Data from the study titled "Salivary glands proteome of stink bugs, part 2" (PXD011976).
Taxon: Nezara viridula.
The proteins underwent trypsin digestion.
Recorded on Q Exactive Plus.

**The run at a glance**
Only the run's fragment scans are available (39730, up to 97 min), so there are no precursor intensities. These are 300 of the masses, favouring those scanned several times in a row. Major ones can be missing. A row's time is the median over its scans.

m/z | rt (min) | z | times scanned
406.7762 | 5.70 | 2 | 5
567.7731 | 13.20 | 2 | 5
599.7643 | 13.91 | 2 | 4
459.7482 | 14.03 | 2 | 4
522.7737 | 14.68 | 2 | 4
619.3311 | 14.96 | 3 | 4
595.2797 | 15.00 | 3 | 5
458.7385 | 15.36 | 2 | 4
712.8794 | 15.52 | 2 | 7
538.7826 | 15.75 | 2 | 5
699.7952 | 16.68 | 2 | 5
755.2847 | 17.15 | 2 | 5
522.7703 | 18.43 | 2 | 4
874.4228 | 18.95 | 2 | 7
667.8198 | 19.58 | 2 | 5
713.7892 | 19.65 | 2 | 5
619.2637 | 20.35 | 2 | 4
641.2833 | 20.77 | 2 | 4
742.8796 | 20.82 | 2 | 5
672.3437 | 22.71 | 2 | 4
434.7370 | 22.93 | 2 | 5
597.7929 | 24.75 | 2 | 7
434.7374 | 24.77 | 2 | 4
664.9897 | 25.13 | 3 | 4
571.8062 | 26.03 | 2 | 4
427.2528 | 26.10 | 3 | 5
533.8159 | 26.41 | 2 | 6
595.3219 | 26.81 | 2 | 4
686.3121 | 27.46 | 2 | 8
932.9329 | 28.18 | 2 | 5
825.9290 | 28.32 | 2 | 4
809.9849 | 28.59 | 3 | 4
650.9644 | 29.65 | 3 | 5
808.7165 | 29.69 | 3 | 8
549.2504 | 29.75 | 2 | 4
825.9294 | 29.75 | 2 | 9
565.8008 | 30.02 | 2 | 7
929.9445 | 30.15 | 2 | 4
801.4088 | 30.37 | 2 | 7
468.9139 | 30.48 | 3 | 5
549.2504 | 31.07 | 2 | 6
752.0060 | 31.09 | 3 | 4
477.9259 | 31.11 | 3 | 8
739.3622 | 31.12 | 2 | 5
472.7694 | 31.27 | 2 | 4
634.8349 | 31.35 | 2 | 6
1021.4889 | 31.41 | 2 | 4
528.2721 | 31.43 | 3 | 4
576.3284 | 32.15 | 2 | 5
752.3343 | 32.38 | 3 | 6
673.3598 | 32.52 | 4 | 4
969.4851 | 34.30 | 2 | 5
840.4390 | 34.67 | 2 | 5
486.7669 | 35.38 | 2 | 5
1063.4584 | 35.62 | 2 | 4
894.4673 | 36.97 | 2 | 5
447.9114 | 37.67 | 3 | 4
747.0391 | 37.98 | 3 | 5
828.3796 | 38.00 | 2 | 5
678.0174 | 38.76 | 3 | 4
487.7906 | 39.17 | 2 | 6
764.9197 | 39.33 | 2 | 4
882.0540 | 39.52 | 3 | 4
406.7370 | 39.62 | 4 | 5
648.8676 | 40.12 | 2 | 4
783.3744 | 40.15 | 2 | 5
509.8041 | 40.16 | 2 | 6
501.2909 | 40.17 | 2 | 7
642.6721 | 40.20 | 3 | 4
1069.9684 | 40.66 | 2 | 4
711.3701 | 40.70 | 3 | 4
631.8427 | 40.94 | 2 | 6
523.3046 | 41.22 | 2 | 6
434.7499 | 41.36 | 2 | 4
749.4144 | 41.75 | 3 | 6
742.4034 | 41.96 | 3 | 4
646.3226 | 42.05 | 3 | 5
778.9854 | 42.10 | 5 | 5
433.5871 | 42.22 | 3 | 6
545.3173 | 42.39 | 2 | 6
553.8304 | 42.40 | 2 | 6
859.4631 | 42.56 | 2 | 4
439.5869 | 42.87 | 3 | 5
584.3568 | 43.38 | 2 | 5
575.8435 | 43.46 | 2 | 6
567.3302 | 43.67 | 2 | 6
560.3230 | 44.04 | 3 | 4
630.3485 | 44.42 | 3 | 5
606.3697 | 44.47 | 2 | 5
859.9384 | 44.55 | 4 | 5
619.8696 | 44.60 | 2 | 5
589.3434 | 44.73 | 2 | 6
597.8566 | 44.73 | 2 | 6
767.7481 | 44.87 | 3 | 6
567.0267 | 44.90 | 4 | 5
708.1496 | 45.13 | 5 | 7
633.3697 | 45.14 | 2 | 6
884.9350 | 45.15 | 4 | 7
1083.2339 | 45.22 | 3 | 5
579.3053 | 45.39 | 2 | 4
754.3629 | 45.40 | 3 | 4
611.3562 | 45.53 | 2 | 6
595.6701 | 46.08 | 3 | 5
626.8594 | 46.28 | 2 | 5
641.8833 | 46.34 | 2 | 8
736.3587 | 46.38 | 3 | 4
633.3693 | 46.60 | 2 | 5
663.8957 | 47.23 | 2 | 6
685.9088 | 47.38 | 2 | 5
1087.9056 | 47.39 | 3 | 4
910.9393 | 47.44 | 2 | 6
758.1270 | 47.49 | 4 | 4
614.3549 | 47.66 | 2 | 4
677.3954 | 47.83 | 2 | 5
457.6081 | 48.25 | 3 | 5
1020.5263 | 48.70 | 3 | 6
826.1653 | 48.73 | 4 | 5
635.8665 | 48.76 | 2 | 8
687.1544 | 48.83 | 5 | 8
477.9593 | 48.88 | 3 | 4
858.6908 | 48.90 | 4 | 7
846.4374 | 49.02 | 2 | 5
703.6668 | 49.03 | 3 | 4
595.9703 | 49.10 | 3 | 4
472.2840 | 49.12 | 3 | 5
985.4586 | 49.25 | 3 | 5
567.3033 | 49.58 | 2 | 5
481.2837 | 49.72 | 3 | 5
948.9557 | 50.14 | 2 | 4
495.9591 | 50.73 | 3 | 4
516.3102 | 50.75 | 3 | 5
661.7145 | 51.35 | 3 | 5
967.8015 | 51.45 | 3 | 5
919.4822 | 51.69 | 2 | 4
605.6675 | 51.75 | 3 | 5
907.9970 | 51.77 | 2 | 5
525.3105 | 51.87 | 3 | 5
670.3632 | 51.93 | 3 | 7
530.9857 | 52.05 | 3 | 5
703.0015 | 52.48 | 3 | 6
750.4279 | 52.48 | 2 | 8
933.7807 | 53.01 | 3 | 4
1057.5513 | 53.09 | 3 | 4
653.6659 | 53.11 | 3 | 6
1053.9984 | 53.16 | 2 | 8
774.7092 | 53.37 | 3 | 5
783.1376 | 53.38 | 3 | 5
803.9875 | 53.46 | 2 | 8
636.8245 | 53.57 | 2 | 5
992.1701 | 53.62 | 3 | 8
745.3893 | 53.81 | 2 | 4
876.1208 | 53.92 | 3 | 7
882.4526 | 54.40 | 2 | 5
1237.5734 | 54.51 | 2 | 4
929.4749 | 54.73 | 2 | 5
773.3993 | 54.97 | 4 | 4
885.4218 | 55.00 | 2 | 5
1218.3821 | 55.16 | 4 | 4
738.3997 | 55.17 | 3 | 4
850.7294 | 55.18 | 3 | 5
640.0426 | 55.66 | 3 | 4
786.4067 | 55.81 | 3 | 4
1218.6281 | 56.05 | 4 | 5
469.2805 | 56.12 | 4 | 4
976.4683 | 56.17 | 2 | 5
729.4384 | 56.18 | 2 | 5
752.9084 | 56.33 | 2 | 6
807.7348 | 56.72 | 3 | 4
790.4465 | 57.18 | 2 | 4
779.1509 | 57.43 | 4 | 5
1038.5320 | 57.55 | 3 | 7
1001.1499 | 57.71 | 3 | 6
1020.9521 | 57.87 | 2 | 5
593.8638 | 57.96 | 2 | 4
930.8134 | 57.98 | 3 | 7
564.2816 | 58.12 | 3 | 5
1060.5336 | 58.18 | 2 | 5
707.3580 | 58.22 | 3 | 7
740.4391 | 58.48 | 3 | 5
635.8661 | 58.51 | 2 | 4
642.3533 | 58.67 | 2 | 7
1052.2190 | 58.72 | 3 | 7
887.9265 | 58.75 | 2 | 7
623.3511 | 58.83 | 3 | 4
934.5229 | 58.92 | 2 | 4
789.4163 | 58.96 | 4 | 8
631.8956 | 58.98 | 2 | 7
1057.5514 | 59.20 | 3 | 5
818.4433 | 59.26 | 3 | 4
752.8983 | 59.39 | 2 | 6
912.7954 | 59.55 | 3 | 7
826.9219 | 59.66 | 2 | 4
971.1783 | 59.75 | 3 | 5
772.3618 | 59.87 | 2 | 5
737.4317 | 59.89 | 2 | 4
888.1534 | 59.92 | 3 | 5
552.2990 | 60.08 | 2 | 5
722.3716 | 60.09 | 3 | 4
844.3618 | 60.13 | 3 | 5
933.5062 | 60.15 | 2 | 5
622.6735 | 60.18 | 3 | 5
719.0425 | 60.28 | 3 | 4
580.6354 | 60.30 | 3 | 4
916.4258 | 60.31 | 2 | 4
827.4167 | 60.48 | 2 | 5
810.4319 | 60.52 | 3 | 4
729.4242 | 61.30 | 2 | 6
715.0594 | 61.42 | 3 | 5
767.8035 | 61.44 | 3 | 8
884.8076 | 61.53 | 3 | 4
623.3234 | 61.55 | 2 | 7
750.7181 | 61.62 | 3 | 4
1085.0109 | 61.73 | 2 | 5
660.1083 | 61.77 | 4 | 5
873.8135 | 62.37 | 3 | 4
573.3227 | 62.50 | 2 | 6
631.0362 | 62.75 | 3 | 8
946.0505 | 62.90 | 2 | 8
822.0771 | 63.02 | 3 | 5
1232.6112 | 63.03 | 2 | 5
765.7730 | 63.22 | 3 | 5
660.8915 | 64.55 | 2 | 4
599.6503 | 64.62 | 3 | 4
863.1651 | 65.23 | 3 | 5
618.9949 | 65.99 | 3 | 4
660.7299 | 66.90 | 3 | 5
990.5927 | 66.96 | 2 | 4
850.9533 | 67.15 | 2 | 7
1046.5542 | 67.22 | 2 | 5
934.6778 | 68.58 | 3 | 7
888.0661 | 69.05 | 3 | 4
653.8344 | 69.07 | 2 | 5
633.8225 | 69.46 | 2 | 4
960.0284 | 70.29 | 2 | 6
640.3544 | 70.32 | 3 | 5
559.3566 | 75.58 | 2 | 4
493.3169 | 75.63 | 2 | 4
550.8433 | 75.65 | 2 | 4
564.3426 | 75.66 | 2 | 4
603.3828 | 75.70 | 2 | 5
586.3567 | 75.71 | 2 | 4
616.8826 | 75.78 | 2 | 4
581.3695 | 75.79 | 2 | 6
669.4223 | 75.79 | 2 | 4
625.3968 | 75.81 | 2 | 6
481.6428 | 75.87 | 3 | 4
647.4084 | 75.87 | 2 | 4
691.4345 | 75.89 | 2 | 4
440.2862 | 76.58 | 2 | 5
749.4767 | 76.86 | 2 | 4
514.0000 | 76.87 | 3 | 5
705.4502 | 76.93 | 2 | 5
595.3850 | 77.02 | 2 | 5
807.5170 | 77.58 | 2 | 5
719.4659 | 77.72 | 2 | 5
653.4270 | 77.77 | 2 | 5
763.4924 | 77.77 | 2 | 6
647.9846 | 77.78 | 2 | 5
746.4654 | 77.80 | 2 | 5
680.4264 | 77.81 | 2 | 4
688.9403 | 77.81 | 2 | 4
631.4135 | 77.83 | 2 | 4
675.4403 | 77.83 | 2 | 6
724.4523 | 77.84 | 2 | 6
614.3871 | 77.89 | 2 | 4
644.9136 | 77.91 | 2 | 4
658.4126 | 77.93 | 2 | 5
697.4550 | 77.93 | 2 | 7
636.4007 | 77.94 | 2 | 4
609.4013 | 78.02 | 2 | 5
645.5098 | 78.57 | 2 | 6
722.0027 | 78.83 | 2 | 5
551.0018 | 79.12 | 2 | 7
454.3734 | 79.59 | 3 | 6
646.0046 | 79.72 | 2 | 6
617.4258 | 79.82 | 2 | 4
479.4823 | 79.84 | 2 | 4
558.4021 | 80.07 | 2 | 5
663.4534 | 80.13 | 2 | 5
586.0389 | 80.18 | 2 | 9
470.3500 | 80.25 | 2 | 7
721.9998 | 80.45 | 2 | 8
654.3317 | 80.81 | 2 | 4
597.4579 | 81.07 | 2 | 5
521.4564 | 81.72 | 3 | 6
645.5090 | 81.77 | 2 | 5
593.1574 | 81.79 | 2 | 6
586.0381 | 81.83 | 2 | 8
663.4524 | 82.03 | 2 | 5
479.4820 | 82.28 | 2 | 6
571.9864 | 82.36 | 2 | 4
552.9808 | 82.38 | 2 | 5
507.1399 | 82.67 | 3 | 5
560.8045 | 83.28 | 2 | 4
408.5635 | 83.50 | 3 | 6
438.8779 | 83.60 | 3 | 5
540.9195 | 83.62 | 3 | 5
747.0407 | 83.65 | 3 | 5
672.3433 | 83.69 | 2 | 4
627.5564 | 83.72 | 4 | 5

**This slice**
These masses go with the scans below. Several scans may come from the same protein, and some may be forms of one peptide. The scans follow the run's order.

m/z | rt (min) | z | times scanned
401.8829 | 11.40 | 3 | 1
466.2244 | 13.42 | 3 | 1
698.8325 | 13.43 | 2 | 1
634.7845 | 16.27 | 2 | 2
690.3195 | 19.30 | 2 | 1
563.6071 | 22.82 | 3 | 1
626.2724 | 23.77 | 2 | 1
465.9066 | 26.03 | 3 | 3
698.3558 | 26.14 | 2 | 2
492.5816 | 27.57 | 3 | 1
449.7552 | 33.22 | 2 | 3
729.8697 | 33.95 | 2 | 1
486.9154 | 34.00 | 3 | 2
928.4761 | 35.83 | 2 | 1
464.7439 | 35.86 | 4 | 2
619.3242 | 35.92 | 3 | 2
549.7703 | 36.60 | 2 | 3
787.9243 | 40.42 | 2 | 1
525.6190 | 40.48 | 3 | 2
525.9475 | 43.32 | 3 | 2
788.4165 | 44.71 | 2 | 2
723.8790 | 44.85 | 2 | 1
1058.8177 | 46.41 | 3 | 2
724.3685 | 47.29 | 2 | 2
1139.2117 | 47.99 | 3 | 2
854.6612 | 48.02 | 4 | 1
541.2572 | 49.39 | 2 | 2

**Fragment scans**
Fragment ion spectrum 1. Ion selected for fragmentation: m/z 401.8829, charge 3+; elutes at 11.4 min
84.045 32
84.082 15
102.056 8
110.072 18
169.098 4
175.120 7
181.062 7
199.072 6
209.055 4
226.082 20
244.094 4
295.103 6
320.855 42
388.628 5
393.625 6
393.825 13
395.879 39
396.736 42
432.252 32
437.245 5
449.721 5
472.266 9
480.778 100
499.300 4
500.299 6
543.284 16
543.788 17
Assignment: ENPAHRPQVR
ID confidence: secure
Could also be: -
Fragment annotation:
* 84.045 = imm. E-H2O
* 102.056 = a1
* 110.072 = imm. H
* 169.098 = internal-PA
* 175.120 = y1
* 226.082 = b2-H2O
* 244.094 = b2
* 320.855 = y8 3+
* 395.879 = prec-H2O 3+
* 396.736 = y6 2+
* 432.252 = y7 2+
* 472.266 = y8-NH3 2+
* 480.778 = y8 2+
* 499.300 = y4

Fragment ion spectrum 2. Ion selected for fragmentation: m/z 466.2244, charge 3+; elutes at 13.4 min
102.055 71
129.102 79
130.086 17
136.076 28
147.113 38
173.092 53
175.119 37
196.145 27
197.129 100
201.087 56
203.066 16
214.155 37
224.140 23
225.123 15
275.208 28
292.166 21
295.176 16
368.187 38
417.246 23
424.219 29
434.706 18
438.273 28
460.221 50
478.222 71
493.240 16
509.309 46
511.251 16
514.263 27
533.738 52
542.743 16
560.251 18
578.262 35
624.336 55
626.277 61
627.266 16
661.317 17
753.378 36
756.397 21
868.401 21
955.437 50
Assignment: QLAESDEDAYKK
ID confidence: secure
Could also be: -
Fragment annotation:
* 102.055 = imm. E
* 129.102 = y1-H2O
* 130.086 = y1-NH3
* 136.076 = imm. Y
* 147.113 = y1
* 173.092 = internal-AE-CO
* 201.087 = internal-AE
* 203.066 = internal-SD
* 214.155 = a2
* 224.140 = b2-H2O
* 225.123 = b2-NH3
* 275.208 = y2
* 292.166 = internal-YK
* 295.176 = b3-H2O
* 368.187 = y6-H2O 2+
* 424.219 = b4-H2O
* 434.706 = y7 2+
* 438.273 = y3
* 460.221 = prec-H2O 3+
* 478.222 = y8 2+
* 509.309 = y4
* 511.251 = b5-H2O
* 533.738 = y9-H2O 2+
* 542.743 = y9 2+
* 578.262 = y10 2+
* 624.336 = y5
* 626.277 = b6-H2O
* 627.266 = b6-NH3
* 753.378 = y6
* 868.401 = y7
* 955.437 = y8

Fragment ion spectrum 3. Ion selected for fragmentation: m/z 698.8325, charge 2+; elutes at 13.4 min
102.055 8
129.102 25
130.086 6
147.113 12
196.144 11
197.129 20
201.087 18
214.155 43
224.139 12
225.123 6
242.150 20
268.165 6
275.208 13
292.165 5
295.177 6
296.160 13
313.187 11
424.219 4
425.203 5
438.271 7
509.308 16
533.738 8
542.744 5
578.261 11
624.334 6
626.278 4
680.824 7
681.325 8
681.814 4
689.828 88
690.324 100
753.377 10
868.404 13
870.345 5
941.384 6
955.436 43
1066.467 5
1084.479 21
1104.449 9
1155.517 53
The same neutral mass as scan 2, at another charge and at about the same time. Shared peaks include scan 2's y3, y4, y5, y6, y7, y8, y9 2+ and y10 2+.
Assignment: QLAESDEDAYKK
ID confidence: secure
Could also be: -
Fragment annotation:
* 102.055 = imm. E
* 129.102 = y1-H2O
* 130.086 = y1-NH3
* 147.113 = y1
* 201.087 = internal-AE
* 214.155 = a2
* 224.139 = b2-H2O
* 225.123 = b2-NH3
* 242.150 = b2
* 275.208 = y2
* 292.165 = internal-YK
* 295.177 = b3-H2O
* 296.160 = b3-NH3
* 313.187 = b3
* 424.219 = b4-H2O
* 425.203 = b4-NH3
* 438.271 = y3
* 509.308 = y4
* 533.738 = y9-H2O 2+
* 542.744 = y9 2+
* 578.261 = y10 2+
* 624.334 = y5
* 626.278 = b6-H2O
* 689.828 = prec-H2O 2+
* 690.324 = prec-NH3 2+
* 753.377 = y6
* 868.404 = y7
* 870.345 = b8-H2O
* 941.384 = b9-H2O
* 955.436 = y8
* 1066.467 = y9-H2O
* 1084.479 = y9
* 1104.449 = b10-H2O
* 1155.517 = y10

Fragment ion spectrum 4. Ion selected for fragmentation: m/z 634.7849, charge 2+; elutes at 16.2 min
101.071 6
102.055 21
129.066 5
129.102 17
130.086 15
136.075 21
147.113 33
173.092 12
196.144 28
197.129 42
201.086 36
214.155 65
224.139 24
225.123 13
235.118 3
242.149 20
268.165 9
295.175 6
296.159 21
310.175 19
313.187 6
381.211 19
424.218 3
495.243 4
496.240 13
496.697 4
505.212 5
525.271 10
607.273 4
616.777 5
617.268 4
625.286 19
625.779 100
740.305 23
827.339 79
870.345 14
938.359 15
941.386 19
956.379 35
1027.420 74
Relative to scan 3, the neutral mass is about 128.10 Da lighter. The peaks in common include that scan's b2, b3 and y1. Shifted by that mass: scan 3's y3 to 310.175 (y2 here), y4 to 381.211 (y3 here), y5 to 496.240 (y4 here), y6 to 625.286 (y5 here), y7 to 740.305 (y6 here).
Assignment: QLAESDEDAYK
ID confidence: secure
Could also be: -
Fragment annotation:
* 101.071 = a1
* 102.055 = imm. E
* 129.102 = y1-H2O
* 130.086 = y1-NH3
* 136.075 = imm. Y
* 147.113 = y1
* 173.092 = internal-AE-CO
* 201.086 = internal-AE
* 214.155 = a2
* 224.139 = b2-H2O
* 225.123 = b2-NH3
* 242.149 = b2
* 295.175 = b3-H2O
* 296.159 = b3-NH3
* 310.175 = y2
* 313.187 = b3
* 381.211 = y3
* 424.218 = b4-H2O
* 496.240 = y4
* 505.212 = y9-H2O 2+
* 607.273 = y5-H2O
* 625.286 = y5
* 625.779 = prec-H2O 2+
* 740.305 = y6
* 827.339 = y7
* 870.345 = b8-H2O
* 938.359 = y8-H2O
* 941.386 = b9-H2O
* 956.379 = y8
* 1027.420 = y9

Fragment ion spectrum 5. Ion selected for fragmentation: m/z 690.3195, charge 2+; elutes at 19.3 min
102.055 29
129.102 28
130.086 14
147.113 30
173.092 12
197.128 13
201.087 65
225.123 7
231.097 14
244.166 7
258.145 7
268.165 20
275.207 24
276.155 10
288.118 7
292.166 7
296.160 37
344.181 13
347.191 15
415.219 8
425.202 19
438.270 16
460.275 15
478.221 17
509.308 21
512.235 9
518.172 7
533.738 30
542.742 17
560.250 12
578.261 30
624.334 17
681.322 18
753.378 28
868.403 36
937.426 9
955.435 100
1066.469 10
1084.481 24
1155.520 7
Against scan 3, this peptide measures about 17.03 Da lighter. The peaks in common include scan 3's y5, y6, y7, y8, y9, y9 2+, y10 and y10 2+. Moved by the same mass: that scan's b2 to 225.123, b3 to 296.160.
Assignment: [Gln->pyro-Glu]-QLAESDEDAYKK
ID confidence: secure
Could also be: -
Fragment annotation:
* 102.055 = imm. E
* 129.102 = y1-H2O
* 130.086 = y1-NH3
* 147.113 = y1
* 173.092 = internal-AE-CO
* 197.128 = a2
* 201.087 = internal-AE
* 225.123 = b2
* 268.165 = a3
* 275.207 = y2
* 288.118 = internal-AES
* 292.166 = internal-YK
* 296.160 = b3
* 425.202 = b4
* 438.270 = y3
* 478.221 = y8 2+
* 509.308 = y4
* 512.235 = b5
* 533.738 = y9-H2O 2+
* 542.742 = y9 2+
* 578.261 = y10 2+
* 624.334 = y5
* 753.378 = y6
* 868.403 = y7
* 937.426 = y8-H2O
* 955.435 = y8
* 1066.469 = y9-H2O
* 1084.481 = y9
* 1155.520 = y10

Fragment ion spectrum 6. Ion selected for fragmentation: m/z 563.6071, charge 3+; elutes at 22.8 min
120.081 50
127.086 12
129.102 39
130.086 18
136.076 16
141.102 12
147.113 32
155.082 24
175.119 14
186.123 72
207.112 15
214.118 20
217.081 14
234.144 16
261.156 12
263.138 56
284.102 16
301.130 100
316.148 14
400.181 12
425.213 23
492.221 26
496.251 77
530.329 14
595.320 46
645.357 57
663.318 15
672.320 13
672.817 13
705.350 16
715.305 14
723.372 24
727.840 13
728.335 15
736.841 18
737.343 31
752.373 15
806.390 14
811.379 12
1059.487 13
Assignment: FSNKDITC[Carbamidomethyl]QVAYSR
ID confidence: secure
Could also be: -
Fragment annotation:
* 120.081 = imm. F
* 136.076 = imm. Y
* 175.119 = y1
* 207.112 = a2
* 425.213 = y3
* 496.251 = y4
* 595.320 = y5
* 705.350 = b6
* 723.372 = y6
* 806.390 = b7

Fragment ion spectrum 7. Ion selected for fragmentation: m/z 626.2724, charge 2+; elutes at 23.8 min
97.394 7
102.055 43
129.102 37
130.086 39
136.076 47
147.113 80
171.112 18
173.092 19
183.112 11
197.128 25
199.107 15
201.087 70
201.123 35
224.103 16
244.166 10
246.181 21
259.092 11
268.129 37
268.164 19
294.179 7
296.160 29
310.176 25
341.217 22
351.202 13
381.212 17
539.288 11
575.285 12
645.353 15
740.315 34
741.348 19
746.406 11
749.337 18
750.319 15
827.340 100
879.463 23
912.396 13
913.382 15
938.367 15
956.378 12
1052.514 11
Relative to scan 4, the neutral mass is about 17.03 Da lighter. Shared peaks include scan 4's y1, y2, y3, y6, y7 and y8. Shifted by that mass: scan 4's b3 to 296.160.
Assignment: [Gln->pyro-Glu]-QLAESDEDAYK
ID confidence: secure
Could also be: -
Fragment annotation:
* 102.055 = imm. E
* 129.102 = y1-H2O
* 130.086 = y1-NH3
* 136.076 = imm. Y
* 147.113 = y1
* 173.092 = internal-AE-CO
* 197.128 = a2
* 201.087 = internal-AE
* 268.164 = a3
* 296.160 = b3
* 310.176 = y2
* 381.212 = y3
* 740.315 = y6
* 827.340 = y7
* 938.367 = y8-H2O
* 956.378 = y8

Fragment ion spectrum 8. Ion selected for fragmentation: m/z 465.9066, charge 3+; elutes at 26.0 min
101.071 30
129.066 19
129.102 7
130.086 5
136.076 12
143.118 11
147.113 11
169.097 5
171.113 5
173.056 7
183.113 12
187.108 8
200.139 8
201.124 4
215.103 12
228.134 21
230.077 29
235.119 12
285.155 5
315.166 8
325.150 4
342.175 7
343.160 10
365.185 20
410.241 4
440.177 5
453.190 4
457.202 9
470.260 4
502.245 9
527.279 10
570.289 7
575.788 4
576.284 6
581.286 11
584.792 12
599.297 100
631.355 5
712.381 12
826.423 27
Assignment: GAVDGGLNIPHSMK
ID confidence: secure
Could also be: -
Fragment annotation:
* 101.071 = a2
* 129.066 = b2
* 129.102 = y1-H2O
* 130.086 = y1-NH3
* 143.118 = internal-AV-CO
* 147.113 = y1
* 171.113 = internal-AV
* 173.056 = internal-DG
* 187.108 = internal-VD-CO
* 200.139 = a3
* 215.103 = internal-VD
* 228.134 = b3
* 230.077 = internal-DGG
* 235.119 = internal-PH
* 285.155 = internal-GLN
* 315.166 = a4
* 325.150 = b4-H2O
* 342.175 = internal-GGLN
* 343.160 = b4
* 365.185 = y3
* 453.190 = internal-PHSM
* 457.202 = b6
* 470.260 = y8 2+
* 502.245 = y4
* 527.279 = y10 2+
* 570.289 = b7
* 575.788 = y11-H2O 2+
* 576.284 = y11-NH3 2+
* 581.286 = y5-H2O
* 584.792 = y11 2+
* 599.297 = y5
* 712.381 = y6
* 826.423 = y7

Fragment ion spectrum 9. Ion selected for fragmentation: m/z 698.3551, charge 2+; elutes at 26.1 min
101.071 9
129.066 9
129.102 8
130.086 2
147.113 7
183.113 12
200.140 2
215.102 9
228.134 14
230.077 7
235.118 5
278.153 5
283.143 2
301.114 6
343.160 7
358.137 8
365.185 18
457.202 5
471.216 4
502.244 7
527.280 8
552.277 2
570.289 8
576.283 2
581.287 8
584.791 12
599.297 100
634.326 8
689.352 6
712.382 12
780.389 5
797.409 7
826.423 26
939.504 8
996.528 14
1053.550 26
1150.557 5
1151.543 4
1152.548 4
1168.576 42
The same neutral mass as scan 8, in a different charge state and at about the same time. Recurring here: that scan's y1, y3, y4, y5, y6, y7, y10 2+ and y11 2+.
Assignment: GAVDGGLNIPHSMK
ID confidence: secure
Could also be: -
Fragment annotation:
* 101.071 = a2
* 129.066 = b2
* 129.102 = y1-H2O
* 130.086 = y1-NH3
* 147.113 = y1
* 200.140 = a3
* 215.102 = internal-VD
* 228.134 = b3
* 230.077 = internal-DGG
* 235.118 = internal-PH
* 278.153 = y2
* 343.160 = b4
* 365.185 = y3
* 457.202 = b6
* 502.244 = y4
* 527.280 = y10 2+
* 552.277 = b7-H2O
* 570.289 = b7
* 576.283 = y11-NH3 2+
* 581.287 = y5-H2O
* 584.791 = y11 2+
* 599.297 = y5
* 634.326 = y12 2+
* 689.352 = prec-H2O 2+
* 712.382 = y6
* 780.389 = b9-NH3
* 797.409 = b9
* 826.423 = y7
* 939.504 = y8
* 996.528 = y9
* 1053.550 = y10
* 1150.557 = y11-H2O
* 1151.543 = y11-NH3
* 1152.548 = y11-NH3 13C
* 1168.576 = y11

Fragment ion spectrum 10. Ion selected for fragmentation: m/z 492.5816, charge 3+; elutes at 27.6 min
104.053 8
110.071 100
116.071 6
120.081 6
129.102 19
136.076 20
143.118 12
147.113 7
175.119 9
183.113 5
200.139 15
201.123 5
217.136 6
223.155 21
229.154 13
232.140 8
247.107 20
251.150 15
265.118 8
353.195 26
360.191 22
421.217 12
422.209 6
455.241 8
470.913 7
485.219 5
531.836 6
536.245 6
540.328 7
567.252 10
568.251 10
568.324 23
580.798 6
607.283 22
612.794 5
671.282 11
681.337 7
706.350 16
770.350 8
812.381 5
Assignment: HIFGIHVADYM[Oxidation]R at M+1
ID confidence: secure
Could also be: -
Fragment annotation:
* 104.053 = imm. M
* 110.071 = imm. H
* 120.081 = imm. F
* 136.076 = imm. Y
* 175.119 = y1
* 223.155 = a2
* 251.150 = b2
* 353.195 = b6 2+
* 421.217 = y3-CH4SO
* 455.241 = b4
* 470.913 = prec-CH4SO 3+
* 485.219 = y3
* 536.245 = y4-CH4SO
* 540.328 = a5
* 568.324 = b5
* 580.798 = y10-CH4SO 2+
* 607.283 = y5-CH4SO
* 612.794 = y10 2+
* 671.282 = y5
* 706.350 = y6-CH4SO
* 770.350 = y6

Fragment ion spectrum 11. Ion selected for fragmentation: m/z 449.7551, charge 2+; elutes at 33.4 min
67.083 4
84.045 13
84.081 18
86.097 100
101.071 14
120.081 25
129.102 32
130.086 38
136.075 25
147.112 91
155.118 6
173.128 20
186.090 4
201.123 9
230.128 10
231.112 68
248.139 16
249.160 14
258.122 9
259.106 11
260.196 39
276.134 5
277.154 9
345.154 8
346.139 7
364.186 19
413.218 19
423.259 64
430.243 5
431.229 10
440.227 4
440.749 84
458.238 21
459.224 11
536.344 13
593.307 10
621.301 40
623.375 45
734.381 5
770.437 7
Assignment: QFSIYIK
ID confidence: secure
Could also be: -
Fragment annotation:
* 84.045 = imm. Q-NH3
* 84.081 = imm. K-NH3
* 86.097 = imm. L/I
* 101.071 = a1
* 120.081 = imm. F
* 129.102 = y1-H2O
* 130.086 = y1-NH3
* 136.075 = imm. Y
* 147.112 = y1
* 173.128 = internal-SI-CO
* 201.123 = internal-SI
* 248.139 = a2
* 249.160 = internal-IY-CO
* 258.122 = b2-H2O
* 259.106 = b2-NH3
* 260.196 = y2
* 276.134 = b2
* 277.154 = internal-IY
* 345.154 = b3-H2O
* 346.139 = b3-NH3
* 364.186 = internal-SIY
* 423.259 = y3
* 440.749 = prec-H2O 2+
* 458.238 = b4-H2O
* 459.224 = b4-NH3
* 536.344 = y4
* 621.301 = b5-H2O
* 623.375 = y5
* 734.381 = b6-H2O
* 770.437 = y6

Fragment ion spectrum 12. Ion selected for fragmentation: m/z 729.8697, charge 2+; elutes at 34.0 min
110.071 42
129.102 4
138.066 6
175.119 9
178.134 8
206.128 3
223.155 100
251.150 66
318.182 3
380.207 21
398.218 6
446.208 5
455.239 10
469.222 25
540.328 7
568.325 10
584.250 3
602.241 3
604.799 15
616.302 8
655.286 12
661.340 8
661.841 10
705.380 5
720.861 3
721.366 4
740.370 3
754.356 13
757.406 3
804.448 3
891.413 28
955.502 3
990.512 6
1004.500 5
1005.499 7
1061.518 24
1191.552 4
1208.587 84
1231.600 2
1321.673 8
Assignment: HIFGIHVADYMR
ID confidence: secure
Could also be: -
Fragment annotation:
* 110.071 = imm. H
* 175.119 = y1
* 223.155 = a2
* 251.150 = b2
* 318.182 = internal-IFG
* 380.207 = b3-H2O
* 398.218 = b3
* 446.208 = y7 2+
* 455.239 = b4
* 469.222 = y3
* 540.328 = a5
* 568.325 = b5
* 584.250 = y4
* 604.799 = y10 2+
* 655.286 = y5
* 661.340 = y11 2+
* 661.841 = y11 2+ 13C
* 705.380 = b6
* 720.861 = prec-H2O 2+
* 721.366 = prec-H2O 2+ 13C
* 754.356 = y6
* 804.448 = b7
* 891.413 = y7
* 990.512 = b9
* 1004.500 = y8
* 1061.518 = y9
* 1191.552 = y10-NH3
* 1208.587 = y10
* 1321.673 = y11

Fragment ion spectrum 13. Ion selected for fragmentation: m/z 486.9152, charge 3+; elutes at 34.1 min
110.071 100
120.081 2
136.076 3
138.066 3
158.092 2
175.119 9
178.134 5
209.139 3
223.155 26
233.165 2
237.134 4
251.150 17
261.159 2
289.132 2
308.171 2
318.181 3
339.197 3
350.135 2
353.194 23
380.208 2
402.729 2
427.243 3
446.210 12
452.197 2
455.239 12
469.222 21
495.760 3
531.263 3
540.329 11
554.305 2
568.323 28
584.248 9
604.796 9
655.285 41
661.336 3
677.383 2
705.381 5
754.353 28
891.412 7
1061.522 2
The same neutral mass as scan 12, in a different charge state and at about the same time. The peaks in common include that scan's y4, y5, y6, y7, y7 2+, y9, y10 2+ and y11 2+.
Assignment: HIFGIHVADYMR
ID confidence: secure
Could also be: -
Fragment annotation:
* 110.071 = imm. H
* 120.081 = imm. F
* 136.076 = imm. Y
* 158.092 = y1-NH3
* 175.119 = y1
* 209.139 = internal-HV-CO
* 223.155 = a2
* 233.165 = internal-IF-CO
* 237.134 = internal-HV
* 251.150 = b2
* 261.159 = internal-IF
* 289.132 = y2-NH3
* 308.171 = internal-GIH
* 318.181 = internal-IFG
* 350.135 = internal-ADY
* 353.194 = b6 2+
* 380.208 = b3-H2O
* 402.729 = b7 2+
* 427.243 = a4
* 446.210 = y7 2+
* 452.197 = y3-NH3
* 455.239 = b4
* 469.222 = y3
* 495.760 = b9 2+
* 531.263 = y9 2+
* 540.329 = a5
* 568.323 = b5
* 584.248 = y4
* 604.796 = y10 2+
* 655.285 = y5
* 661.336 = y11 2+
* 677.383 = a6
* 705.381 = b6
* 754.353 = y6
* 891.412 = y7
* 1061.522 = y9

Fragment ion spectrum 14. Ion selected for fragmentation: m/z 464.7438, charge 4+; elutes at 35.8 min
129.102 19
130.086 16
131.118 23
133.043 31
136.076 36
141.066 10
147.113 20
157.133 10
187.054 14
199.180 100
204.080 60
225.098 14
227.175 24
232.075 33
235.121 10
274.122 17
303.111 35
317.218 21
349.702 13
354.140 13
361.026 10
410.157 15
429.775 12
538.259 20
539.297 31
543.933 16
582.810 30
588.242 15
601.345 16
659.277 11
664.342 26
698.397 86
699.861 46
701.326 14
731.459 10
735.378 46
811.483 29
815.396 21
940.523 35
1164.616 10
Assignment: ILC[Carbamidomethyl]AAYSHELPHFGIK
ID confidence: secure
Could also be: -
Fragment annotation:
* 129.102 = y1-H2O
* 130.086 = y1-NH3
* 133.043 = imm. C(cam)
* 136.076 = imm. Y
* 147.113 = y1
* 199.180 = a2
* 204.080 = internal-C[Carbamidomethyl]A-CO
* 225.098 = internal-SH
* 227.175 = b2
* 232.075 = internal-C[Carbamidomethyl]A
* 235.121 = internal-PH
* 274.122 = internal-LC[Carbamidomethyl]
* 303.111 = internal-C[Carbamidomethyl]AA
* 317.218 = y3
* 349.702 = y6 2+
* 354.140 = internal-SHE
* 539.297 = y9 2+
* 543.933 = y14 3+
* 582.810 = y10 2+
* 601.345 = y5
* 664.342 = y11 2+
* 698.397 = y6
* 699.861 = y12 2+
* 735.378 = y13 2+
* 811.483 = y7
* 815.396 = y14 2+
* 940.523 = y8
* 1164.616 = y10

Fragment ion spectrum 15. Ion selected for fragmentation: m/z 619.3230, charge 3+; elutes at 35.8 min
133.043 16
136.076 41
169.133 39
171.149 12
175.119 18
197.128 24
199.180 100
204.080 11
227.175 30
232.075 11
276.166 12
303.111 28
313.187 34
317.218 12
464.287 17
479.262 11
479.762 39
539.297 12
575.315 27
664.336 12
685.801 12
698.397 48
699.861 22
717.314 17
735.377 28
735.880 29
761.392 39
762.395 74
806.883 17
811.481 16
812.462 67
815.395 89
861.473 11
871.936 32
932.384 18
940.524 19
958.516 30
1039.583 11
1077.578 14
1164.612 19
The same neutral mass as scan 14, in a different charge state and at about the same time. Recurring here: that scan's y7, y8, y9 2+, y10, y11 2+, y12 2+, y13 2+ and y14 2+.
Assignment: ILC[Carbamidomethyl]AAYSHELPHFGIK
ID confidence: secure
Could also be: -
Fragment annotation:
* 133.043 = imm. C(cam)
* 136.076 = imm. Y
* 199.180 = a2
* 204.080 = internal-C[Carbamidomethyl]A-CO
* 227.175 = b2
* 232.075 = internal-C[Carbamidomethyl]A
* 303.111 = internal-C[Carbamidomethyl]AA
* 317.218 = y3
* 464.287 = y4
* 539.297 = y9 2+
* 664.336 = y11 2+
* 698.397 = y6
* 699.861 = y12 2+
* 735.377 = y13 2+
* 735.880 = y13 2+ 13C
* 806.883 = y14-NH3 2+
* 811.481 = y7
* 815.395 = y14 2+
* 871.936 = y15 2+
* 940.524 = y8
* 1077.578 = y9
* 1164.612 = y10

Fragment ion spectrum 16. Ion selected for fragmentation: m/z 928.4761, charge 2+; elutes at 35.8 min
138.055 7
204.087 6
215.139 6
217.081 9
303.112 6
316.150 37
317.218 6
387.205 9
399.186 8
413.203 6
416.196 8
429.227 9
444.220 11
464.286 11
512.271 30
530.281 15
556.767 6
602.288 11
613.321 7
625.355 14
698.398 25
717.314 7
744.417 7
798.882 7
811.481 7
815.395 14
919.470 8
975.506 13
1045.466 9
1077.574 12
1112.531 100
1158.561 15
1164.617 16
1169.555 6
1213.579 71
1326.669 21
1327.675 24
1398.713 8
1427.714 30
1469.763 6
The same neutral mass as scan 14, in a different charge state and at about the same time. Shared peaks include scan 14's y3, y6, y7, y10 and y14 2+.
Assignment: ILC[Carbamidomethyl]AAYSHELPHFGIK
ID confidence: secure
Could also be: -
Fragment annotation:
* 303.112 = internal-C[Carbamidomethyl]AA
* 317.218 = y3
* 387.205 = b3
* 416.196 = internal-LC[Carbamidomethyl]AA
* 464.286 = y4
* 698.398 = y6
* 798.882 = b14 2+
* 811.481 = y7
* 815.395 = y14 2+
* 919.470 = prec-H2O 2+
* 1045.466 = b9
* 1077.574 = y9
* 1158.561 = b10
* 1164.617 = y10
* 1327.675 = y11
* 1398.713 = y12
* 1469.763 = y13
Probable second peptide in the scan: TDVITITPANIDASPGDR [z=2] - b2 217.081, b3 316.150, y4 444.220, b5 530.281, y6 602.288, y7 717.314, b7 744.417, y11 1112.531, y12 1213.579, y13 1326.669, y14 1427.714

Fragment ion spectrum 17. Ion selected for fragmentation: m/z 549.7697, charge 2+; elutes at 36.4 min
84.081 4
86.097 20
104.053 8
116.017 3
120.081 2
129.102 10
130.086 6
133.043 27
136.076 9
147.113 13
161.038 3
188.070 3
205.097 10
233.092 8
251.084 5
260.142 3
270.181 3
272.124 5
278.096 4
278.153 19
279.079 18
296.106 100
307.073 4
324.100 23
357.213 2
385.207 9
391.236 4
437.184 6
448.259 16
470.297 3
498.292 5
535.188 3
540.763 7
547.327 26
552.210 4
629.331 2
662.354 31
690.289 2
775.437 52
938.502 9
Assignment: C[Carbamidomethyl]YLDVGLMK
ID confidence: secure
Could also be: -
Fragment annotation:
* 84.081 = imm. K-NH3
* 86.097 = imm. L/I
* 104.053 = imm. M
* 129.102 = y1-H2O
* 130.086 = y1-NH3
* 133.043 = a1
* 136.076 = imm. Y
* 147.113 = y1
* 260.142 = y2-H2O
* 270.181 = internal-VGL
* 272.124 = internal-DVG
* 278.153 = y2
* 296.106 = a2
* 324.100 = b2
* 385.207 = internal-LDVG
* 391.236 = y3
* 437.184 = b3
* 448.259 = y4
* 540.763 = prec-H2O 2+
* 547.327 = y5
* 552.210 = b4
* 662.354 = y6
* 690.289 = b6-H2O
* 775.437 = y7
* 938.502 = y8

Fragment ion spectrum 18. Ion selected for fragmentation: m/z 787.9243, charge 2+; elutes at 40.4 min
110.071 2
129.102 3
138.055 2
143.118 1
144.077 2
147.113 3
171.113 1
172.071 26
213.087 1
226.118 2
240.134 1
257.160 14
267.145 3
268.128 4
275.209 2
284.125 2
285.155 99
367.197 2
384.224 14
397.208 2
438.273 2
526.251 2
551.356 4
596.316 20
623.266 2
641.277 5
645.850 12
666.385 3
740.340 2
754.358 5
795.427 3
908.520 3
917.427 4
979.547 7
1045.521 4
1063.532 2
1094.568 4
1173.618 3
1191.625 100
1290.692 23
Assignment: NGIVPDAIEDIYKK
ID confidence: secure
Could also be: -
Fragment annotation:
* 129.102 = y1-H2O
* 143.118 = internal-GI-CO
* 144.077 = a2
* 147.113 = y1
* 171.113 = internal-GI
* 172.071 = b2
* 213.087 = internal-PD
* 257.160 = a3
* 267.145 = b3-H2O
* 268.128 = b3-NH3
* 275.209 = y2
* 284.125 = internal-PDA
* 285.155 = b3
* 367.197 = b4-NH3
* 384.224 = b4
* 397.208 = internal-PDAI
* 438.273 = y3
* 526.251 = internal-PDAIE
* 551.356 = y4
* 596.316 = y10 2+
* 641.277 = internal-PDAIED
* 645.850 = y11 2+
* 666.385 = y5
* 795.427 = y6
* 979.547 = y8
* 1094.568 = y9
* 1173.618 = y10-H2O
* 1191.625 = y10
* 1290.692 = y11

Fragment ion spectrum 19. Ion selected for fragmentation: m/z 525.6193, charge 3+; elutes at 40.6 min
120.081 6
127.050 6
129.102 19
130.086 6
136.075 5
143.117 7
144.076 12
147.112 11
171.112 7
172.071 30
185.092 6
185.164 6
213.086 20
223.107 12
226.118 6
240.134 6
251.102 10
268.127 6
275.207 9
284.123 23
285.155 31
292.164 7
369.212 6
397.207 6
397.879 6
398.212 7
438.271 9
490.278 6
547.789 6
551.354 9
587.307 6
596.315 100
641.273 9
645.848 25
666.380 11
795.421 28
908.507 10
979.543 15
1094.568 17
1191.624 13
Same neutral mass as scan 18, in a different charge state and at about the same time. The peaks in common include scan 18's y3, y4, y5, y6, y8, y9, y10 and y11 2+.
Assignment: NGIVPDAIEDIYKK
ID confidence: secure
Could also be: -
Fragment annotation:
* 129.102 = y1-H2O
* 130.086 = y1-NH3
* 136.075 = imm. Y
* 143.117 = internal-GI-CO
* 144.076 = a2
* 147.112 = y1
* 171.112 = internal-GI
* 172.071 = b2
* 185.092 = internal-PD-CO
* 213.086 = internal-PD
* 268.127 = b3-NH3
* 275.207 = y2
* 284.123 = internal-PDA
* 285.155 = b3
* 292.164 = internal-YK
* 397.207 = internal-PDAI
* 398.212 = y6 2+
* 438.271 = y3
* 490.278 = y8 2+
* 547.789 = y9 2+
* 551.354 = y4
* 587.307 = y10-H2O 2+
* 641.273 = internal-PDAIED
* 645.848 = y11 2+
* 666.380 = y5
* 795.421 = y6
* 908.507 = y7
* 979.543 = y8
* 1094.568 = y9
* 1191.624 = y10

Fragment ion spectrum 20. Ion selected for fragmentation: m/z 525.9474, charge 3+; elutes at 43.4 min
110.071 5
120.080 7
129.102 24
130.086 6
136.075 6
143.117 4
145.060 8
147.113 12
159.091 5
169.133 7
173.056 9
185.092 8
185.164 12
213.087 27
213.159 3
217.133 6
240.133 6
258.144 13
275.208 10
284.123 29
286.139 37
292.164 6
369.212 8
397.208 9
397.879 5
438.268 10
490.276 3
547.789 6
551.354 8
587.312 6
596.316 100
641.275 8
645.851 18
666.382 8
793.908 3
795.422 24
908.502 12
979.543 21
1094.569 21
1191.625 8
Against scan 19, the neutral mass is about 0.98 Da heavier. Shared peaks include scan 19's y6, y7, y8, y8 2+, y9, y9 2+, y10 and y11 2+. Shifted by that mass: scan 19's b2 to 173.056, b3 to 286.139.
Assignment: N[Deamidated]GIVPDAIEDIYKK
ID confidence: secure
Could also be: -
Fragment annotation:
* 129.102 = y1-H2O
* 130.086 = y1-NH3
* 136.075 = imm. Y
* 145.060 = a2
* 147.113 = y1
* 173.056 = b2
* 185.092 = internal-PD-CO
* 185.164 = internal-IV-CO
* 213.087 = internal-PD
* 213.159 = internal-IV
* 258.144 = a3
* 275.208 = y2
* 284.123 = internal-PDA
* 286.139 = b3
* 292.164 = internal-YK
* 397.208 = internal-PDAI
* 438.268 = y3
* 490.276 = y8 2+
* 547.789 = y9 2+
* 551.354 = y4
* 587.312 = y10-H2O 2+
* 596.316 = y10 2+
* 641.275 = internal-PDAIED
* 645.851 = y11 2+
* 666.382 = y5
* 795.422 = y6
* 908.502 = y7
* 979.543 = y8
* 1094.569 = y9
* 1191.625 = y10

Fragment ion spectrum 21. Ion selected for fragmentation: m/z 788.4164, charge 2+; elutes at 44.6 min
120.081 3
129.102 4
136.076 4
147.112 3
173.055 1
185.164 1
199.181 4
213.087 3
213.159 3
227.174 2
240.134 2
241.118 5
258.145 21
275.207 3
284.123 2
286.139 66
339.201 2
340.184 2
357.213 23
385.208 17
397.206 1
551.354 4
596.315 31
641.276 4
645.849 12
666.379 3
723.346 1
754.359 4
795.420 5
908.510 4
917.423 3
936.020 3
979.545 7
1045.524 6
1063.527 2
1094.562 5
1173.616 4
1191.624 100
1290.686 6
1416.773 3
The same neutral mass as scan 20, at another charge. Shared peaks include scan 20's y5, y6, y7, y8, y9, y10, y10 2+ and y11 2+.
Assignment: N[Deamidated]GIVPDAIEDIYKK
ID confidence: secure
Could also be: -
Fragment annotation:
* 129.102 = y1-H2O
* 136.076 = imm. Y
* 147.112 = y1
* 173.055 = b2
* 185.164 = internal-IV-CO
* 213.087 = internal-PD
* 213.159 = internal-IV
* 258.145 = a3
* 275.207 = y2
* 284.123 = internal-PDA
* 286.139 = b3
* 357.213 = a4
* 385.208 = b4
* 397.206 = internal-PDAI
* 551.354 = y4
* 596.315 = y10 2+
* 641.276 = internal-PDAIED
* 645.849 = y11 2+
* 666.379 = y5
* 795.420 = y6
* 908.510 = y7
* 979.545 = y8
* 1094.562 = y9
* 1173.616 = y10-H2O
* 1191.624 = y10
* 1290.686 = y11

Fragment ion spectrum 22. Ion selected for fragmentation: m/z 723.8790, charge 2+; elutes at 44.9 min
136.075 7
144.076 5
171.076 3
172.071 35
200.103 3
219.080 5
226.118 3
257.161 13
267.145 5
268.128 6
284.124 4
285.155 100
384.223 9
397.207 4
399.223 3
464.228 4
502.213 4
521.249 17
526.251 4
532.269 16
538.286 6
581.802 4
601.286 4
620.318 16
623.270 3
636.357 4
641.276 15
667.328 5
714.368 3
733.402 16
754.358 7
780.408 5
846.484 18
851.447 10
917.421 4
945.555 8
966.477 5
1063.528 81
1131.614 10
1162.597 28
Compared with scan 18, the neutral mass is about 128.09 Da lighter. The peaks in common include that scan's b2, b3 and b4. Shifted by that mass, divided by the ion's charge: scan 18's y5 to 538.286 (y4 here), y8 to 851.447 (y7 here), y9 to 966.477 (y8 here), y10 to 1063.528 (y9 here), y10 2+ to 532.269 (y9 2+ here).
Assignment: NGIVPDAIEDIYK
ID confidence: secure
Could also be: -
Fragment annotation:
* 136.075 = imm. Y
* 144.076 = a2
* 172.071 = b2
* 257.161 = a3
* 267.145 = b3-H2O
* 268.128 = b3-NH3
* 284.124 = internal-PDA
* 285.155 = b3
* 384.223 = b4
* 397.207 = internal-PDAI
* 526.251 = internal-PDAIE
* 532.269 = y9 2+
* 538.286 = y4
* 581.802 = y10 2+
* 641.276 = internal-PDAIED
* 780.408 = y6
* 851.447 = y7
* 966.477 = y8
* 1063.528 = y9
* 1162.597 = y10

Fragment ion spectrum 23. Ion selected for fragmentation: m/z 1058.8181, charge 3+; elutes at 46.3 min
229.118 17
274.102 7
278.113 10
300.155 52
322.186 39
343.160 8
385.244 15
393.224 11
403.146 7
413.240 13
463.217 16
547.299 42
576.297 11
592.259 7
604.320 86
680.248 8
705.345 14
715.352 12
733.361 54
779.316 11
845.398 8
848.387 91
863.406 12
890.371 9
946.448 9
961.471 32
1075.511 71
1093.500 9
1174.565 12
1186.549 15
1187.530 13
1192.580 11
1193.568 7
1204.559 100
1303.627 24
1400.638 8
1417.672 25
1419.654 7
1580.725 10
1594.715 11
Assignment: LDALYEGTTEVTGDEYNVENLDEGPGAFR
ID confidence: secure
Could also be: -
Fragment annotation:
* 229.118 = b2
* 274.102 = internal-TGD
* 278.113 = internal-YN
* 300.155 = b3
* 322.186 = y2
* 343.160 = internal-NVE
* 385.244 = a4
* 393.224 = y3
* 403.146 = internal-TGDE
* 413.240 = b4
* 463.217 = internal-DALY
* 547.299 = y5
* 576.297 = b5
* 604.320 = y6
* 705.345 = b6
* 715.352 = y7-H2O
* 733.361 = y7
* 845.398 = b8-H2O
* 848.387 = y8
* 863.406 = b8
* 946.448 = b9-H2O
* 961.471 = y9
* 1075.511 = y10
* 1093.500 = b10
* 1174.565 = b11-H2O
* 1186.549 = y11-H2O
* 1187.530 = y11-NH3
* 1192.580 = b11
* 1204.559 = y11
* 1303.627 = y12
* 1400.638 = y13-NH3
* 1417.672 = y13
* 1580.725 = y14
* 1594.715 = b15

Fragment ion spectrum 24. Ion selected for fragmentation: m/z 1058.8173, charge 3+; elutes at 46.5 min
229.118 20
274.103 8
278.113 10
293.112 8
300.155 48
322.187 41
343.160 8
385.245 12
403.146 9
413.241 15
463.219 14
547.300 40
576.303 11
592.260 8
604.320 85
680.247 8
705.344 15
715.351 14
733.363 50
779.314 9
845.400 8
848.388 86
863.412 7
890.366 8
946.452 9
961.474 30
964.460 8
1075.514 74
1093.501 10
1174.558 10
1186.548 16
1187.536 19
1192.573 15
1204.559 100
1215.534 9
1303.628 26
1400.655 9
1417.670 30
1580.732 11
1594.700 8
The same precursor as scan 23 and at about the same time. The peaks in common include scan 23's y7, y8, y9, y10, y11, y12, y13 and y14.
Assignment: LDALYEGTTEVTGDEYNVENLDEGPGAFR
ID confidence: secure
Could also be: -
Fragment annotation:
* 229.118 = b2
* 274.103 = internal-TGD
* 278.113 = internal-YN
* 293.112 = internal-YE
* 300.155 = b3
* 322.187 = y2
* 343.160 = internal-NVE
* 385.245 = a4
* 403.146 = internal-TGDE
* 413.241 = b4
* 463.219 = internal-DALY
* 547.300 = y5
* 576.303 = b5
* 604.320 = y6
* 705.344 = b6
* 715.351 = y7-H2O
* 733.363 = y7
* 845.400 = b8-H2O
* 848.388 = y8
* 863.412 = b8
* 946.452 = b9-H2O
* 961.474 = y9
* 964.460 = b9
* 1075.514 = y10
* 1093.501 = b10
* 1174.558 = b11-H2O
* 1186.548 = y11-H2O
* 1187.536 = y11-NH3
* 1192.573 = b11
* 1204.559 = y11
* 1303.628 = y12
* 1400.655 = y13-NH3
* 1417.670 = y13
* 1580.732 = y14
* 1594.700 = b15

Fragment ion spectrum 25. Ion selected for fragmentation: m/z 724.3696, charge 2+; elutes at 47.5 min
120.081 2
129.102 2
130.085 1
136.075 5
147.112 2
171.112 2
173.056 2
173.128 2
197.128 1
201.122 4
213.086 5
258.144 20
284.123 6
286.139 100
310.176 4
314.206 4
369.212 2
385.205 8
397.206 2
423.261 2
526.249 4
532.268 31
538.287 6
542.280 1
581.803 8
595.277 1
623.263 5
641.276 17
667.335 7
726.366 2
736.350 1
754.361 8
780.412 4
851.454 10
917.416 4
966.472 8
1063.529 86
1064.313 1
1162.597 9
Against scan 22, the neutral mass is about 0.98 Da heavier. Recurring here: that scan's y4, y6, y7, y8, y9, y9 2+, y10 and y10 2+. Shifted by that mass: scan 22's b2 to 173.056, b3 to 286.139, b4 to 385.205.
Assignment: N[Deamidated]GIVPDAIEDIYK
ID confidence: secure
Could also be: -
Fragment annotation:
* 129.102 = y1-H2O
* 130.085 = y1-NH3
* 136.075 = imm. Y
* 147.112 = y1
* 171.112 = internal-GI
* 173.056 = b2
* 197.128 = internal-VP
* 213.086 = internal-PD
* 258.144 = a3
* 284.123 = internal-PDA
* 286.139 = b3
* 310.176 = y2
* 385.205 = b4
* 397.206 = internal-PDAI
* 423.261 = y3
* 526.249 = internal-PDAIE
* 532.268 = y9 2+
* 538.287 = y4
* 581.803 = y10 2+
* 641.276 = internal-PDAIED
* 667.335 = y5
* 780.412 = y6
* 851.454 = y7
* 966.472 = y8
* 1063.529 = y9
* 1162.597 = y10

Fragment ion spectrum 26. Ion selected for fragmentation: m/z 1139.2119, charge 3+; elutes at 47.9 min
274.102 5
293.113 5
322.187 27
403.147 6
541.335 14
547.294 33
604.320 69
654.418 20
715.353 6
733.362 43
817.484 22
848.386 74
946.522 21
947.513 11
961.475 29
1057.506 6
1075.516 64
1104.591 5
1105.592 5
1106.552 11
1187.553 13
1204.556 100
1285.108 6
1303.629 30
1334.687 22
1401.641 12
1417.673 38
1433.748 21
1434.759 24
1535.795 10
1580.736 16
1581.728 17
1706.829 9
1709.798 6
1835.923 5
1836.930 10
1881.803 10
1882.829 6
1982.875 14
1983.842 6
Compared with scan 23, this peptide measures about 241.18 Da heavier. Recurring here: scan 23's y7, y8, y9, y10, y11, y12, y13 and y14. Shifted by that mass: that scan's b3 to 541.335 (b5 here), b4 to 654.418 (b6 here), b5 to 817.484 (b7 here), b6 to 946.522 (b8 here), b8 to 1104.591 (b10 here).
Assignment: LKLDALYEGTTEVTGDEYNVENLDEGPGAFR
ID confidence: secure
Could also be: -
Fragment annotation:
* 274.102 = internal-TGD
* 293.113 = internal-YE
* 322.187 = y2
* 403.147 = internal-TGDE
* 541.335 = b5
* 547.294 = y5
* 604.320 = y6
* 654.418 = b6
* 715.353 = y7-H2O
* 733.362 = y7
* 817.484 = b7
* 848.386 = y8
* 946.522 = b8
* 961.475 = y9
* 1057.506 = y10-H2O
* 1075.516 = y10
* 1104.591 = b10
* 1105.592 = b10 13C
* 1204.556 = y11
* 1303.629 = y12
* 1334.687 = b12
* 1417.673 = y13
* 1433.748 = b13
* 1434.759 = b13 13C
* 1580.736 = y14
* 1581.728 = y14 13C
* 1706.829 = b16
* 1709.798 = y15
* 1881.803 = y17
* 1982.875 = y18

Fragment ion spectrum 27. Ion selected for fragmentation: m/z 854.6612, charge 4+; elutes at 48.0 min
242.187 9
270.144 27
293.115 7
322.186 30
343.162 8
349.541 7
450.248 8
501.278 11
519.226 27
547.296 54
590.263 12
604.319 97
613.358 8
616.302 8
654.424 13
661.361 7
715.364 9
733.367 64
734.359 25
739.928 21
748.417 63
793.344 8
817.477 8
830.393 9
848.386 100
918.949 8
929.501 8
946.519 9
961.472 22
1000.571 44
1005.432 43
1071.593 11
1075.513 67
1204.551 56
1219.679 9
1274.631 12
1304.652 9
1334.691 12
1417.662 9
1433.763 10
Same neutral mass as scan 26, in a different charge state and at about the same time. Recurring here: that scan's y5, y6, y7, y8, y9, y10, y11 and y13.
Assignment: LKLDALYEGTTEVTGDEYNVENLDEGPGAFR
ID confidence: secure
Could also be: -
Fragment annotation:
* 242.187 = b2
* 322.186 = y2
* 343.162 = internal-NVE
* 450.248 = y4
* 547.296 = y5
* 604.319 = y6
* 654.424 = b6
* 715.364 = y7-H2O
* 733.367 = y7
* 817.477 = b7
* 830.393 = y8-H2O
* 848.386 = y8
* 929.501 = b8-NH3
* 946.519 = b8
* 961.472 = y9
* 1075.513 = y10
* 1204.551 = y11
* 1334.691 = b12
* 1417.662 = y13
* 1433.763 = b13

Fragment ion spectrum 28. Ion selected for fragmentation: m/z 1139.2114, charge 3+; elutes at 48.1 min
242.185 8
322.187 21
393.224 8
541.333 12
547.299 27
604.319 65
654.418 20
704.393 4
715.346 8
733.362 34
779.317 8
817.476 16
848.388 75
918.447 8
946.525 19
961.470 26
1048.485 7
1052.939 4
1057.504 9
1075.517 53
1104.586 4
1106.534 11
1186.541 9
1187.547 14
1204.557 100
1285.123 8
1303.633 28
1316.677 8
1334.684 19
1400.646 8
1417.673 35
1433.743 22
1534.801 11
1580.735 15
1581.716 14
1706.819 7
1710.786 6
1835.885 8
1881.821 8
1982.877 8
The same precursor as scan 26 and at about the same time. The peaks in common include scan 26's y9, y10, y11, y12, y13, y14, y17 and y18.
Assignment: LKLDALYEGTTEVTGDEYNVENLDEGPGAFR
ID confidence: secure
Could also be: -
Fragment annotation:
* 242.185 = b2
* 322.187 = y2
* 393.224 = y3
* 541.333 = b5
* 547.299 = y5
* 604.319 = y6
* 654.418 = b6
* 715.346 = y7-H2O
* 733.362 = y7
* 817.476 = b7
* 848.388 = y8
* 918.447 = b17 2+
* 946.525 = b8
* 961.470 = y9
* 1048.485 = b19-NH3 2+
* 1057.504 = y10-H2O
* 1075.517 = y10
* 1104.586 = b10
* 1106.534 = b20 2+
* 1186.541 = y11-H2O
* 1204.557 = y11
* 1303.633 = y12
* 1316.677 = b12-H2O
* 1334.684 = b12
* 1400.646 = y13-NH3
* 1417.673 = y13
* 1433.743 = b13
* 1534.801 = b14
* 1580.735 = y14
* 1835.885 = b17
* 1881.821 = y17
* 1982.877 = y18

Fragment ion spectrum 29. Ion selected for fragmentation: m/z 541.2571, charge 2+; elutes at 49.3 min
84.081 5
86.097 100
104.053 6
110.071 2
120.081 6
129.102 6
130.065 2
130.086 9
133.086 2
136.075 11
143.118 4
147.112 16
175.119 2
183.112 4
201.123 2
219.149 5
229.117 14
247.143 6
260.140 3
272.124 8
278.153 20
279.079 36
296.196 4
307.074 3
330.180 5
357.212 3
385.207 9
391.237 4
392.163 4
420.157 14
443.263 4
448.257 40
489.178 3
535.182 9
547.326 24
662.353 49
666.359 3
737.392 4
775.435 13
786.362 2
Relative to scan 17, this peptide measures about 17.03 Da lighter. Recurring here: scan 17's y1, y2, y3, y4, y5, y6 and y7. Moved by the same mass: scan 17's b2 to 307.074, b3 to 420.157, b4 to 535.182.
Assignment: C[Pyro-carbamidomethyl]YLDVGLMK
ID confidence: favoured
Could also be: -
Fragment annotation:
* 84.081 = imm. K-NH3
* 86.097 = imm. L/I
* 104.053 = imm. M
* 129.102 = y1-H2O
* 130.086 = y1-NH3
* 136.075 = imm. Y
* 147.112 = y1
* 201.123 = internal-LD-CO
* 229.117 = internal-LD
* 260.140 = y2-H2O
* 272.124 = internal-DVG
* 278.153 = y2
* 279.079 = a2
* 307.074 = b2
* 385.207 = internal-LDVG
* 391.237 = y3
* 392.163 = a3
* 420.157 = b3
* 448.257 = y4
* 535.182 = b4
* 547.326 = y5
* 662.353 = y6
* 775.435 = y7

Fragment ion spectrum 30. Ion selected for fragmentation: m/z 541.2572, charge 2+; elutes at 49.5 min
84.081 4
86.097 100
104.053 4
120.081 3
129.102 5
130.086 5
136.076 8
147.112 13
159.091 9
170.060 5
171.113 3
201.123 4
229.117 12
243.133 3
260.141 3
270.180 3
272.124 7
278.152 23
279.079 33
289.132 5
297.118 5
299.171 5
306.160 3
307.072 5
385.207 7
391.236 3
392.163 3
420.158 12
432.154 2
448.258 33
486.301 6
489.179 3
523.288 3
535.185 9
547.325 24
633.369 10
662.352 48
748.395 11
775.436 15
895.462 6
Compared with scan 17, this peptide measures about 17.02 Da lighter. Recurring here: scan 17's y1, y2, y3, y4, y5, y6 and y7. Shifted by that mass: scan 17's b2 to 307.072, b3 to 420.158, b4 to 535.185.
Assignment: C[Pyro-carbamidomethyl]YLDVGLMK
ID confidence: favoured
Could also be: -
Fragment annotation:
* 84.081 = imm. K-NH3
* 86.097 = imm. L/I
* 104.053 = imm. M
* 129.102 = y1-H2O
* 130.086 = y1-NH3
* 136.076 = imm. Y
* 147.112 = y1
* 171.113 = internal-GL
* 201.123 = internal-LD-CO
* 229.117 = internal-LD
* 260.141 = y2-H2O
* 270.180 = internal-VGL
* 272.124 = internal-DVG
* 278.152 = y2
* 279.079 = a2
* 307.072 = b2
* 385.207 = internal-LDVG
* 391.236 = y3
* 392.163 = a3
* 420.158 = b3
* 448.258 = y4
* 535.185 = b4
* 547.325 = y5
* 662.352 = y6
* 775.436 = y7

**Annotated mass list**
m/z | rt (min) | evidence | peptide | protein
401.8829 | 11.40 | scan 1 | ENPAHRPQVR | Large ribosomal subunit protein uL18 (A0A9P0HGZ5)
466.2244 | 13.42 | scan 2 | QLAESDEDAYKK | Large ribosomal subunit protein uL18 (A0A9P0HGZ5)
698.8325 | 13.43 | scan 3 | QLAESDEDAYKK | Large ribosomal subunit protein uL18 (A0A9P0HGZ5)
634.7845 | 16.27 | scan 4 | QLAESDEDAYK | Large ribosomal subunit protein uL18 (A0A9P0HGZ5)
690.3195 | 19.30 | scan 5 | [Gln->pyro-Glu]-QLAESDEDAYKK | Large ribosomal subunit protein uL18 (A0A9P0HGZ5)
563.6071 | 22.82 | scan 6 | FSNKDITC[Carbamidomethyl]QVAYSR | Large ribosomal subunit protein uL18 (A0A9P0HGZ5)
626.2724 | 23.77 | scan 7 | [Gln->pyro-Glu]-QLAESDEDAYK | Large ribosomal subunit protein uL18 (A0A9P0HGZ5)
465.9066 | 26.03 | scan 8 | GAVDGGLNIPHSMK | Large ribosomal subunit protein uL18 (A0A9P0HGZ5)
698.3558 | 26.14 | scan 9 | GAVDGGLNIPHSMK | Large ribosomal subunit protein uL18 (A0A9P0HGZ5)
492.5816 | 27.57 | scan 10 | HIFGIHVADYM[Oxidation]R at M+1 | Large ribosomal subunit protein uL18 (A0A9P0HGZ5)
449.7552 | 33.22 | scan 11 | QFSIYIK | Large ribosomal subunit protein uL18 (A0A9P0HGZ5)
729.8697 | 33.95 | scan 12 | HIFGIHVADYMR | Large ribosomal subunit protein uL18 (A0A9P0HGZ5)
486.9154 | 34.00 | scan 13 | HIFGIHVADYMR | Large ribosomal subunit protein uL18 (A0A9P0HGZ5)
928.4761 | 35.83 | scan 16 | ILC[Carbamidomethyl]AAYSHELPHFGIK | Large ribosomal subunit protein uL18 (A0A9P0HGZ5)
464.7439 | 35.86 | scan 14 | ILC[Carbamidomethyl]AAYSHELPHFGIK | Large ribosomal subunit protein uL18 (A0A9P0HGZ5)
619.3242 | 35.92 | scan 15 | ILC[Carbamidomethyl]AAYSHELPHFGIK | Large ribosomal subunit protein uL18 (A0A9P0HGZ5)
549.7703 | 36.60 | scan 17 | C[Carbamidomethyl]YLDVGLMK | Large ribosomal subunit protein uL18 (A0A9P0HGZ5)
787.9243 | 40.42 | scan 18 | NGIVPDAIEDIYKK | Large ribosomal subunit protein uL18 (A0A9P0HGZ5)
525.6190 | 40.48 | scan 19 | NGIVPDAIEDIYKK | Large ribosomal subunit protein uL18 (A0A9P0HGZ5)
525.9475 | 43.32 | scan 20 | N[Deamidated]GIVPDAIEDIYKK | Large ribosomal subunit protein uL18 (A0A9P0HGZ5)
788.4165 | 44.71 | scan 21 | N[Deamidated]GIVPDAIEDIYKK | Large ribosomal subunit protein uL18 (A0A9P0HGZ5)
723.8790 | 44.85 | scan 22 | NGIVPDAIEDIYK | Large ribosomal subunit protein uL18 (A0A9P0HGZ5)
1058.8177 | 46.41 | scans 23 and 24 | LDALYEGTTEVTGDEYNVENLDEGPGAFR | Large ribosomal subunit protein uL18 (A0A9P0HGZ5)
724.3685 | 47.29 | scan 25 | N[Deamidated]GIVPDAIEDIYK | Large ribosomal subunit protein uL18 (A0A9P0HGZ5)
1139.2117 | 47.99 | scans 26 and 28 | LKLDALYEGTTEVTGDEYNVENLDEGPGAFR | Large ribosomal subunit protein uL18 (A0A9P0HGZ5)
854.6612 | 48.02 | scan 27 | LKLDALYEGTTEVTGDEYNVENLDEGPGAFR | Large ribosomal subunit protein uL18 (A0A9P0HGZ5)
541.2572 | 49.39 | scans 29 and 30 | C[Pyro-carbamidomethyl]YLDVGLMK (uncertain) | Large ribosomal subunit protein uL18 (A0A9P0HGZ5), if the peptide is right

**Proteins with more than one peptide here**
- Scans 1, 2, 3, 4, 5, 6, 7, 8, 9, 10, 11, 12, 13, 14, 15, 16, 17, 18, 19, 20, 21, 22, 23, 24, 25, 26, 27 and 28: 13 peptides of Large ribosomal subunit protein uL18 (NEZAVI_LOCUS10697, A0A9P0HGZ5). These scans cover residues 55-68, 74-89, 113-152, 165-178, 198-242 and 249-258 of its 299 residues. Scans 29 and 30 may belong here too.